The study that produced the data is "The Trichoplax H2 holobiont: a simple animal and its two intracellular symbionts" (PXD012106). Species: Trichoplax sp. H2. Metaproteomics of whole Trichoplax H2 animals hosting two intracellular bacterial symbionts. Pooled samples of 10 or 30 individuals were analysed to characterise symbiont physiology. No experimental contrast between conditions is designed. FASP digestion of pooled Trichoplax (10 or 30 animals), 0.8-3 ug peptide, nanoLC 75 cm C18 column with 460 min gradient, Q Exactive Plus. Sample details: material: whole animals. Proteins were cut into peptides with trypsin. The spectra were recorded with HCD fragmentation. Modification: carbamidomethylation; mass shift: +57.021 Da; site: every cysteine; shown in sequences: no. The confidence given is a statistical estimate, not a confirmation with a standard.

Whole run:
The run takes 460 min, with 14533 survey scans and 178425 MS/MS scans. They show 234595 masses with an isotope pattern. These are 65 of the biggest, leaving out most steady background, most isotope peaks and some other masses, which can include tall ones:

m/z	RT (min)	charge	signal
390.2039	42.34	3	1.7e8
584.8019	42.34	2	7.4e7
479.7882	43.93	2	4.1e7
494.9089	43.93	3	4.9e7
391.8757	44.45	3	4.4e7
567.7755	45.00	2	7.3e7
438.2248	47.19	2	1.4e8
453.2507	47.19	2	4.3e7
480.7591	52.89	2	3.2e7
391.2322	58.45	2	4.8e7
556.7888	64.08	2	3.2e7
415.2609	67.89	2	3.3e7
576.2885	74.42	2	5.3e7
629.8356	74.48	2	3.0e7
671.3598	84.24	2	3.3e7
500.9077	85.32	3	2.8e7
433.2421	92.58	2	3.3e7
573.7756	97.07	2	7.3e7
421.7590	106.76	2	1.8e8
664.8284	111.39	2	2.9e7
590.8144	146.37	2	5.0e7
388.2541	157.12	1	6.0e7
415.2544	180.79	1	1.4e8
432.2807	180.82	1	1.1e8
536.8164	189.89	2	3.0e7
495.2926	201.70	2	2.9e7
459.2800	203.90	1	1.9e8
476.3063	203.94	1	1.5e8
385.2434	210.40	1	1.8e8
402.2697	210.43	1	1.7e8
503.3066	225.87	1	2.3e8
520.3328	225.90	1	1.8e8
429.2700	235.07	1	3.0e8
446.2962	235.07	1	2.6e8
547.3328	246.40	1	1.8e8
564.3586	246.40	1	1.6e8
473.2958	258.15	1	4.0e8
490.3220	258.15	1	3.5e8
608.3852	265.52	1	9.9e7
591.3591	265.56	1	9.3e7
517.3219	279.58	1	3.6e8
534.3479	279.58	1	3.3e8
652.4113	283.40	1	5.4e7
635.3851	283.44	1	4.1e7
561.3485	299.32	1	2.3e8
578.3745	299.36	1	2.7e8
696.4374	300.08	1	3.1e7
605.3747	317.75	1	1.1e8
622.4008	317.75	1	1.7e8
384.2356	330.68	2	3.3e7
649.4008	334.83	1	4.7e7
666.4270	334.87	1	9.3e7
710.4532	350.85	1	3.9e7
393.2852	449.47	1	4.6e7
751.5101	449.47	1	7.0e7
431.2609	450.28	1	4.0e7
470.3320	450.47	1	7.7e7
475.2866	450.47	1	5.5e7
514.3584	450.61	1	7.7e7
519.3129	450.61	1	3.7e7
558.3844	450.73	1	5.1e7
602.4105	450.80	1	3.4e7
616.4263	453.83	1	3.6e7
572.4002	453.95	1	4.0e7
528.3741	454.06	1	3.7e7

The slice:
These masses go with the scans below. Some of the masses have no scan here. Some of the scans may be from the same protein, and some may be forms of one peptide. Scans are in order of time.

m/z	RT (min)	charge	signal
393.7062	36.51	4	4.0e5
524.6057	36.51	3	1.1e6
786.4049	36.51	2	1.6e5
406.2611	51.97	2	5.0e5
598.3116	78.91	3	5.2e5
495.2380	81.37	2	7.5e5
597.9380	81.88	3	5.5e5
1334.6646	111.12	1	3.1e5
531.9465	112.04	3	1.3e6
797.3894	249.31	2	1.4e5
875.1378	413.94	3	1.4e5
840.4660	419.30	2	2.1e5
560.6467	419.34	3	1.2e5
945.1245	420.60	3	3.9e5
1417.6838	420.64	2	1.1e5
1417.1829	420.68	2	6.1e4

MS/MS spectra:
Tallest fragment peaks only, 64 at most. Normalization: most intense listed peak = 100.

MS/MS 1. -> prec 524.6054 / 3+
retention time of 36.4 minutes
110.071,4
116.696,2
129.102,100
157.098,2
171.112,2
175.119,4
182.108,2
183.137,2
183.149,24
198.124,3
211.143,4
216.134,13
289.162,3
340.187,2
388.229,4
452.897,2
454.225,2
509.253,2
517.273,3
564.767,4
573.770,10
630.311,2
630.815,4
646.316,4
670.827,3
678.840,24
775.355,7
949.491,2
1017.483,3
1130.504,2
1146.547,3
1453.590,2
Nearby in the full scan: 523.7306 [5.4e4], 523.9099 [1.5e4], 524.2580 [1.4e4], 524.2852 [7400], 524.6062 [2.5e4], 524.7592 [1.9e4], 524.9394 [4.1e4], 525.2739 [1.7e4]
Top hit: SKPIENKEEEVNR
Confidence: confident, 99%
Source protein: RRM domain-containing protein (TRIADDRAFT_53556, B3RPI6, Trichoplax adhaerens)
Peak labels: 678.840: y11 2+; 216.134: b2; 573.770: y9 2+; 775.355: y6; 388.229: y3; 646.316: y5; 564.767: y9-H2O 2+; 175.119: y1; 1017.483: y8; 289.162: y2; 198.124: b2-H2O; 1146.547: y9; 517.273: y4; 509.253: y8 2+; 340.187: internal PIE; 452.897: y11 3+; 630.311: y10 2+; 157.098: b3 2+

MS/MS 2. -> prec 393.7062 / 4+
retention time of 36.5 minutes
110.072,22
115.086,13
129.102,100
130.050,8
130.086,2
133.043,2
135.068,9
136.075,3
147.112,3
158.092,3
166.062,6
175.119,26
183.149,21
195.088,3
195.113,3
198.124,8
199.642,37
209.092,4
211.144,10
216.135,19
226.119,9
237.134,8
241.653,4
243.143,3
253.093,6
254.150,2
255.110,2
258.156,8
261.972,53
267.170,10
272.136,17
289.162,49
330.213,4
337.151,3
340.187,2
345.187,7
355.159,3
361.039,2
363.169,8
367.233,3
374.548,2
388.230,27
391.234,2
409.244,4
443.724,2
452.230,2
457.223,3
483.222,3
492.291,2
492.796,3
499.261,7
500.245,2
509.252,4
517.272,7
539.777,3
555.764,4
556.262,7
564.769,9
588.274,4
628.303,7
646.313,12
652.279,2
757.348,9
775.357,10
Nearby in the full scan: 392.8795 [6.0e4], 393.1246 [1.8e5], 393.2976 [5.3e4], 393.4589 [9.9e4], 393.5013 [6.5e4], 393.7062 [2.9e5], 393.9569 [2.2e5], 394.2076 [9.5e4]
Same neutral mass as scan 1, at another charge and at about the same time. The peaks in common include scan 1's b2, y1, y2, y3, y4, y5, y6 and y8 2+.
Top hit: SKPIENKEEEVNR
Confidence: confident, 98%
Source protein: RRM domain-containing protein (TRIADDRAFT_53556, B3RPI6, Trichoplax adhaerens)
Peak labels: 289.162: y2; 388.230: y3; 175.119: y1; 216.135: b2; 272.136: y2-NH3; 646.313: y5; 775.357: y6; 564.769: y9-H2O 2+; 757.348: y6-H2O; 198.124: b2-H2O; 628.303: y5-H2O; 517.272: y4; 499.261: y4-H2O; 509.252: y8 2+; 409.244: b4-NH3; 158.092: y1-NH3; 500.245: y4-NH3; 340.187: internal PIE; 452.230: y7 2+

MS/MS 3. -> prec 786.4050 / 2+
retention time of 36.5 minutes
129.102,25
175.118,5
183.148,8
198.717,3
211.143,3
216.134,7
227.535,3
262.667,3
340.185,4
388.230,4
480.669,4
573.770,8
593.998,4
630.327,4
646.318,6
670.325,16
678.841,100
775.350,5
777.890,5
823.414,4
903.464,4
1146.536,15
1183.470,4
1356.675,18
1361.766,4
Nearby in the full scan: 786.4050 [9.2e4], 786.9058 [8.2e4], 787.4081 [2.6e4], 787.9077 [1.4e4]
Same neutral mass as scan 2, in a different charge state and at about the same time. Recurring here: scan 2's b2, y1, y3, y5 and y6.
Top hit: SKPIENKEEEVNR
Confidence: confident, 99%
Source protein: RRM domain-containing protein (TRIADDRAFT_53556, B3RPI6, Trichoplax adhaerens)
Peak labels: 678.841: y11 2+; 1356.675: y11; 670.325: y11-NH3 2+; 1146.536: y9; 183.148: internal PI-CO; 573.770: y9 2+; 216.134: b2; 646.318: y5; 175.118: y1; 775.350: y6; 777.890: prec-NH3 2+; 903.464: y7; 340.185: internal PIE; 630.327: y10 2+; 388.230: y3; 211.143: internal PI

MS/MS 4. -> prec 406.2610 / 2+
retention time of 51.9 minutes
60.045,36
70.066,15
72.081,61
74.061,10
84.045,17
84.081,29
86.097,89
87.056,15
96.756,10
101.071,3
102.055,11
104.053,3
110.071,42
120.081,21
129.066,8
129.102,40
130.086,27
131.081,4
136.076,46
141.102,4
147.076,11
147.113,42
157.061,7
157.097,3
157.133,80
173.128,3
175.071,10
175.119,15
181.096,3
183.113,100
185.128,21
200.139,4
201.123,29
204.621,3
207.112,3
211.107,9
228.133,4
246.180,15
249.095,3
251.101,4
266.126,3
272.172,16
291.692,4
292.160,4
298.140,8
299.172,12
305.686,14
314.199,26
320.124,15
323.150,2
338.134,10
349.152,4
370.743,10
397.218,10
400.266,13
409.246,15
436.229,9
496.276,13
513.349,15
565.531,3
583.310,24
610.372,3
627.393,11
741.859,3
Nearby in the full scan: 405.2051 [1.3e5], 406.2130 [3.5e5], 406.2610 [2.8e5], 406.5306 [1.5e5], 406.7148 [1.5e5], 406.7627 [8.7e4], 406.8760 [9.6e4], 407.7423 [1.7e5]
Top hit: ALNLKPR
Confidence: confident, 99%
Source protein: RRM domain-containing protein (TRIADDRAFT_53556, B3RPI6, Trichoplax adhaerens)
Peak labels: 86.097: immonium L/I; 157.133: a2; 84.081: immonium K-NH3; 314.199: y5 2+; 185.128: b2; 272.172: y2; 513.349: y4; 175.119: y1; 87.056: immonium N; 70.066: immonium P; 305.686: y5-NH3 2+; 400.266: y3; 299.172: b3; 627.393: y5; 370.743: y6 2+; 610.372: y5-NH3

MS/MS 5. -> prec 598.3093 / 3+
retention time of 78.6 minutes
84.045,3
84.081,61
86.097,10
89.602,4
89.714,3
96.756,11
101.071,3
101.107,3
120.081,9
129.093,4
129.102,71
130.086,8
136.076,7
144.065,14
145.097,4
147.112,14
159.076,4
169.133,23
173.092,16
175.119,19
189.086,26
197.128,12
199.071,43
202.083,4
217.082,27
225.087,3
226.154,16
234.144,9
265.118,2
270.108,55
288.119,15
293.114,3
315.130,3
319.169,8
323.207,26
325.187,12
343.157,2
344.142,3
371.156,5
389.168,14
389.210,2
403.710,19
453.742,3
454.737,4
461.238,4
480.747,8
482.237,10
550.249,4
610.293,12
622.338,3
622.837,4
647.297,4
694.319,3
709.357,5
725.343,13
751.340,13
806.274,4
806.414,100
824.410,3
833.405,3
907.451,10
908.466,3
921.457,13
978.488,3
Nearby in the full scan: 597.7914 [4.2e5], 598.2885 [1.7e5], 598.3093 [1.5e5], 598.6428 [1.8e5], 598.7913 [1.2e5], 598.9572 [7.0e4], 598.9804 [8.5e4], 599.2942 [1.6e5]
Top hit: KYEEPPKPVFSQESK
Confidence: confident, 99%
Source protein: RRM domain-containing protein (TRIADDRAFT_53556, B3RPI6, Trichoplax adhaerens)
Peak labels: 806.414: y7-H2O; 129.102: y1-H2O; 84.081: immonium K-NH3; 323.207: internal PPK; 403.710: y7-H2O 2+; 173.092: y3-H2O 2+; 147.112: y1; 921.457: y8; 725.343: y6; 234.144: y2; 120.081: immonium F; 130.086: y1-NH3; 136.076: immonium Y; 647.297: b5; 550.249: b4; 622.837: y11 2+ iso1; 461.238: y8 2+; 84.045: immonium E-H2O; 101.107: a1; 622.338: y11 2+; 824.410: y7; 101.071: immonium Q
Further peaks fit a co-eluting peptide: DTATPVQYGSR, charge 2, m/z 597.79; its peaks: 175.119: y1; 217.082: b2; 288.119: b3; 319.169: y3; 389.168: b4; 482.237: y4; 610.293: y5; 709.357: y6

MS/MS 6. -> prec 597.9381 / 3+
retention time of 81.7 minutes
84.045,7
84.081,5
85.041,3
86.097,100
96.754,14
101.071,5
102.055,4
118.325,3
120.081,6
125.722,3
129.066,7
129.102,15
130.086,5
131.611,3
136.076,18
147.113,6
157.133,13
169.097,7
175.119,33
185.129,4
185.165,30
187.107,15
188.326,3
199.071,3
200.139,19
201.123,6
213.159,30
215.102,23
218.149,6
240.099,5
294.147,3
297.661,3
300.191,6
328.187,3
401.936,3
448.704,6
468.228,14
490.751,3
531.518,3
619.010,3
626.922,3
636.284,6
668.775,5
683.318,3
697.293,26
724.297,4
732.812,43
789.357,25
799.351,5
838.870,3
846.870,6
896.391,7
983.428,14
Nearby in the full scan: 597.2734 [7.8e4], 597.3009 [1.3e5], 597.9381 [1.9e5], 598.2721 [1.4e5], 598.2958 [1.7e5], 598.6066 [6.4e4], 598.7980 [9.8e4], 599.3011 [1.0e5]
Top hit: VDIAGGDNDRNNFNDR
Confidence: fairly confident, 90%
Source protein: RRM domain-containing protein (TRIADDRAFT_53556, B3RPI6, Trichoplax adhaerens)
Peak labels: 86.097: immonium L/I; 732.812: y13 2+; 175.119: y1; 697.293: y12 2+; 789.357: y14 2+; 215.102: b2; 187.107: a2; 468.228: y7 2+; 157.133: internal IA-CO; 129.066: internal AG; 120.081: immonium F; 846.870: y15 2+; 300.191: a3; 101.071: internal AG-CO; 724.297: y13-NH3 2+; 185.129: internal IA; 328.187: b3

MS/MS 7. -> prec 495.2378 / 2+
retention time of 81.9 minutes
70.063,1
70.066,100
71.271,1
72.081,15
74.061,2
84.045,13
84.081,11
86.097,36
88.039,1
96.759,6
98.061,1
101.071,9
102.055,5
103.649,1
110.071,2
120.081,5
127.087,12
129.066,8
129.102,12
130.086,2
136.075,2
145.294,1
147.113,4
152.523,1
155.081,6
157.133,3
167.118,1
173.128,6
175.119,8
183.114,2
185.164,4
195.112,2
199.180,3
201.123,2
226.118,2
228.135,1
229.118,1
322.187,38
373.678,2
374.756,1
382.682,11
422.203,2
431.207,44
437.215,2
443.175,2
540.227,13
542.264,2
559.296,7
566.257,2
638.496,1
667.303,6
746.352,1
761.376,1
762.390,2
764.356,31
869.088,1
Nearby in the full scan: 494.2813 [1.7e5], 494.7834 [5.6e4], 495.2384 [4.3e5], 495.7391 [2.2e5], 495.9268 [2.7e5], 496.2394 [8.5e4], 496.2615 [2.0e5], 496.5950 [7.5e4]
Top hit: AGPPTEDFR
Confidence: confident, 99%
Source protein: RRM domain-containing protein (TRIADDRAFT_53556, B3RPI6, Trichoplax adhaerens)
Peak labels: 70.066: immonium P; 431.207: y7 2+; 322.187: y2; 764.356: y6; 84.045: immonium E-H2O; 540.227: internal PPTED; 127.087: internal GP-CO; 382.682: y6 2+; 101.071: a2; 129.066: b2; 175.119: y1; 155.081: internal GP; 667.303: y5; 102.055: immonium E; 120.081: immonium F; 437.215: y3; 566.257: y4; 226.118: b3; 443.175: internal PTED; 74.061: immonium T; 195.112: internal PP; 373.678: y6-H2O 2+; 422.203: y7-H2O 2+; 167.118: internal PP-CO; 88.039: immonium D; 746.352: y6-H2O

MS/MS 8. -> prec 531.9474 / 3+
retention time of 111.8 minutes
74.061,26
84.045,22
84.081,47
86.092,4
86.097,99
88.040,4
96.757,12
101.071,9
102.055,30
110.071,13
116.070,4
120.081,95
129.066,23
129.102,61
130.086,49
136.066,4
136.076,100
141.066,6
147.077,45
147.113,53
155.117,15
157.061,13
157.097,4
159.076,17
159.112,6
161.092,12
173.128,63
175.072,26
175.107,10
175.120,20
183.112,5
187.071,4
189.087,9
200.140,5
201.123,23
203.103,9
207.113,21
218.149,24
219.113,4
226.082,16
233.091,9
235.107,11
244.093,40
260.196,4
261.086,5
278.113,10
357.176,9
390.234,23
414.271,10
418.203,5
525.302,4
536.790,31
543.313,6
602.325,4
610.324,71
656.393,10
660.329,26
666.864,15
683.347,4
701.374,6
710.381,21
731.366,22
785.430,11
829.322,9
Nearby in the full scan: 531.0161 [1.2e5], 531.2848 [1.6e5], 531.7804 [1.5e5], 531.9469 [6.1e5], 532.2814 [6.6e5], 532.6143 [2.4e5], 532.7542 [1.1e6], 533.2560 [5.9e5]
Top hit: SSSIFGSARPVDTAAK
Confidence: confident, 99%
Source protein: RRM domain-containing protein (TRIADDRAFT_53556, B3RPI6, Trichoplax adhaerens)
Peak labels: 86.097: immonium L/I; 120.081: immonium F; 610.324: y12 2+; 129.102: y1-H2O; 147.113: y1; 130.086: y1-NH3; 84.081: immonium K-NH3; 147.077: a2; 244.093: b3-H2O; 536.790: y11 2+; 74.061: y1 2+; 175.072: b2; 218.149: y2; 390.234: y4; 201.123: y2-NH3; 710.381: y14 2+; 159.076: internal SA; 666.864: y13 2+; 157.061: b2-H2O; 357.176: b4-H2O; 141.066: internal SA-H2O; 200.140: y2-H2O; 88.040: immonium D

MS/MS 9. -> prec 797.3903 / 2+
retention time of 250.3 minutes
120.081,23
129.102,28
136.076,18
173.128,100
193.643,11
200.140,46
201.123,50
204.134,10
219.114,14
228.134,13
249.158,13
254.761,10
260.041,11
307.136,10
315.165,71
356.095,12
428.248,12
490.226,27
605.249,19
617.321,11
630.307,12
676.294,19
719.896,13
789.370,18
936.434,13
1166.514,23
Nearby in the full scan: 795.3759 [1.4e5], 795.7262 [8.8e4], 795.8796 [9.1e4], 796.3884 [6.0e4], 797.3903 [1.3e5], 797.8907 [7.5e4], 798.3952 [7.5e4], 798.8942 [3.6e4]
Top hit: TVNLTEFLADGNDGK
Confidence: confident, 99%
Source protein: RRM domain-containing protein (TRIADDRAFT_53556, B3RPI6, Trichoplax adhaerens)
Peak labels: 173.128: a2; 315.165: b3; 201.123: b2; 200.140: internal NL-CO; 129.102: y1-H2O; 490.226: y5; 120.081: immonium F; 1166.514: y11; 605.249: y6; 676.294: y7; 789.370: y8; 228.134: internal NL; 936.434: y9; 428.248: b4; 204.134: y2

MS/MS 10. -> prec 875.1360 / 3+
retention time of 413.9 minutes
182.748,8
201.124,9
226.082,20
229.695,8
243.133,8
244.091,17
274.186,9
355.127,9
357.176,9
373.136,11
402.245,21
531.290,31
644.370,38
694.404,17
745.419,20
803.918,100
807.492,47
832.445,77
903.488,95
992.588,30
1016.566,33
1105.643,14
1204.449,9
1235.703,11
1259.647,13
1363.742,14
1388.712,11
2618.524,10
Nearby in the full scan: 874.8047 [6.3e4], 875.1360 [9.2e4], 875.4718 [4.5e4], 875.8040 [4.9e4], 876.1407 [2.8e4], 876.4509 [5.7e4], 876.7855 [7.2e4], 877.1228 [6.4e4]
Top hit: LPLQELIANLEENELASTIEQVR as its M+1 isotope
Confidence: confident, 99%
Source protein: Transmembrane protein 214 (TRIADDRAFT_58240, B3S190, Trichoplax adhaerens)
Peak labels: 903.488: y8; 832.445: y7; 807.492: b7; 644.370: y5; 1016.566: y9; 531.290: y4; 992.588: b9; 402.245: y3; 745.419: y6; 226.082: internal EN-H2O; 694.404: b6; 244.091: internal EN; 1363.742: b12; 1105.643: b10; 1259.647: y11; 373.136: internal EEN; 1388.712: y12; 274.186: y2; 357.176: internal NLE; 243.133: internal EL

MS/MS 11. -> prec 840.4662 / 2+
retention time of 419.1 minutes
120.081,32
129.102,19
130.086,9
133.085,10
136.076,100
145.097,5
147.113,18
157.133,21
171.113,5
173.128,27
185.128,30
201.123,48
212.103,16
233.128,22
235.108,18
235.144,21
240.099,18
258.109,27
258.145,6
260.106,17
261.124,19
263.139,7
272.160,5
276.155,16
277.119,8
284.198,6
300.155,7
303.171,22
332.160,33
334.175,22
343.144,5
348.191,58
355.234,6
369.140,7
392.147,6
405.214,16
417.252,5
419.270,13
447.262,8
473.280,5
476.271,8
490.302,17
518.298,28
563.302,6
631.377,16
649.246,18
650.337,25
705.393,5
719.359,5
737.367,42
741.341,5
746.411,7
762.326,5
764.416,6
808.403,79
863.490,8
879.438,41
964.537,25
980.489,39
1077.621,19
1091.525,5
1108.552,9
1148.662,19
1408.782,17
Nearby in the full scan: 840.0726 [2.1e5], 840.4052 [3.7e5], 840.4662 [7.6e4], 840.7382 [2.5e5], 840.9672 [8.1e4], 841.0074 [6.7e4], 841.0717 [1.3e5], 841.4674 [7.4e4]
Top hit: SLAPYAITVIEDLFK
Confidence: confident, 99%
Source protein: Transmembrane protein 214 (TRIADDRAFT_58240, B3S190, Trichoplax adhaerens)
Peak labels: 136.076: immonium Y; 201.123: b2; 332.160: internal APY; 120.081: immonium F; 173.128: a2; 964.537: y8; 1148.662: y10; 1077.621: y9; 129.102: y1-H2O; 147.113: y1; 1408.782: y12; 130.086: y1-NH3; 863.490: y7; 746.411: y6-H2O; 764.416: y6; 272.160: b3
Further peaks fit a co-eluting peptide: LAYVALDFEQEMQTAASSSSLEK, charge 3, m/z 840.07; its peaks: 185.128: b2; 276.155: y2; 348.191: b3; 447.262: b4; 476.271: y4; 518.298: b5; 563.302: y5; 650.337: y6; 737.367: y7; 808.403: y8; 879.438: y9; 980.489: y10; 1108.552: y11

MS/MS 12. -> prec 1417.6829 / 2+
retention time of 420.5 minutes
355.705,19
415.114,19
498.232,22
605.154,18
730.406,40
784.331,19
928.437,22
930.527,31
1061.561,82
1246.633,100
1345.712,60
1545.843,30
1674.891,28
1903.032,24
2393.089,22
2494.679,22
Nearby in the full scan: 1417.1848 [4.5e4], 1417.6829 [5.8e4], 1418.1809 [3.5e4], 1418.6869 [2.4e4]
Top hit: GFGYTEFEDLESLVNAMSLNDQLLK as its M+1 isotope
Confidence: fairly confident, 90%
Source protein: RRM domain-containing protein (TRIADDRAFT_53556, B3RPI6, Trichoplax adhaerens)
Peak labels: 1246.633: y11; 1061.561: y9; 1345.712: y12; 730.406: y6; 930.527: y8; 1545.843: y14; 1674.891: y15; 784.331: b7-H2O

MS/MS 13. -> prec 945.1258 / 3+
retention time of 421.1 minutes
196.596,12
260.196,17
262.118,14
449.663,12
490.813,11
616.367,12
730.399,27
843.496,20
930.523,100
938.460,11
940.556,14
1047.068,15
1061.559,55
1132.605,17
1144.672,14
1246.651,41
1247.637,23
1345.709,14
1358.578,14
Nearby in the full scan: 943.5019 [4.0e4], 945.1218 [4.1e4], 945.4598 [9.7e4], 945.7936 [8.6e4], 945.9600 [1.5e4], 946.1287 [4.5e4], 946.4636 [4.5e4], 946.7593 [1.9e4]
Top hit: GFGYTEFEDLESLVNAMSLNDQLLK
Confidence: fairly confident, 90%
Source protein: RRM domain-containing protein (TRIADDRAFT_53556, B3RPI6, Trichoplax adhaerens)
Peak labels: 930.523: y8; 1061.559: y9; 1246.651: y11; 730.399: y6; 843.496: y7; 260.196: y2; 1132.605: y10; 262.118: b3; 1345.709: y12; 616.367: y5

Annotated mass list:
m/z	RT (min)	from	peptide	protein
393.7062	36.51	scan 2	SKPIENKEEEVNR	RRM domain-containing protein (B3RPI6)
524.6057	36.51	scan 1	SKPIENKEEEVNR	RRM domain-containing protein (B3RPI6)
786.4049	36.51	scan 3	SKPIENKEEEVNR	RRM domain-containing protein (B3RPI6)
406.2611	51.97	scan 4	ALNLKPR	RRM domain-containing protein (B3RPI6)
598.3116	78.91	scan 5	KYEEPPKPVFSQESK	RRM domain-containing protein (B3RPI6)
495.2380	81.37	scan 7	AGPPTEDFR	RRM domain-containing protein (B3RPI6)
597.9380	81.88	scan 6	VDIAGGDNDRNNFNDR	RRM domain-containing protein (B3RPI6)
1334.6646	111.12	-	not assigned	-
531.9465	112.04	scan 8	SSSIFGSARPVDTAAK	RRM domain-containing protein (B3RPI6)
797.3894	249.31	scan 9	TVNLTEFLADGNDGK	RRM domain-containing protein (B3RPI6)
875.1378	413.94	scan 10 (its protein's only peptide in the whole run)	LPLQELIANLEENELASTIEQVR as its M+1 isotope	Transmembrane protein 214 (B3S190) (rests on one peptide)
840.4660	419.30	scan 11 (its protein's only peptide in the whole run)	SLAPYAITVIEDLFK	Transmembrane protein 214 (B3S190) (rests on one peptide)
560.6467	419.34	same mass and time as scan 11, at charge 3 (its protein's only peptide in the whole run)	SLAPYAITVIEDLFK	Transmembrane protein 214 (B3S190) (rests on one peptide)
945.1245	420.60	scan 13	GFGYTEFEDLESLVNAMSLNDQLLK	RRM domain-containing protein (B3RPI6)
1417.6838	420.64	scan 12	GFGYTEFEDLESLVNAMSLNDQLLK as its M+1 isotope	RRM domain-containing protein (B3RPI6)
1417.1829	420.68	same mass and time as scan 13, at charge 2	GFGYTEFEDLESLVNAMSLNDQLLK	RRM domain-containing protein (B3RPI6)

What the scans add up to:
- Scans 1, 2, 3, 4, 5, 6, 7, 8, 9, 12 and 13: 8 peptides of RRM domain-containing protein (TRIADDRAFT_53556, B3RPI6, Trichoplax adhaerens). These scans cover residues 18-32, 133-157, 163-178, 203-211, 353-388 and 474-488 of its 506 residues.
- Scans 10 and 11: 2 peptides of Transmembrane protein 214 (TRIADDRAFT_58240, B3S190, Trichoplax adhaerens). These scans cover residues 60-82 and 239-253 of its 497 residues.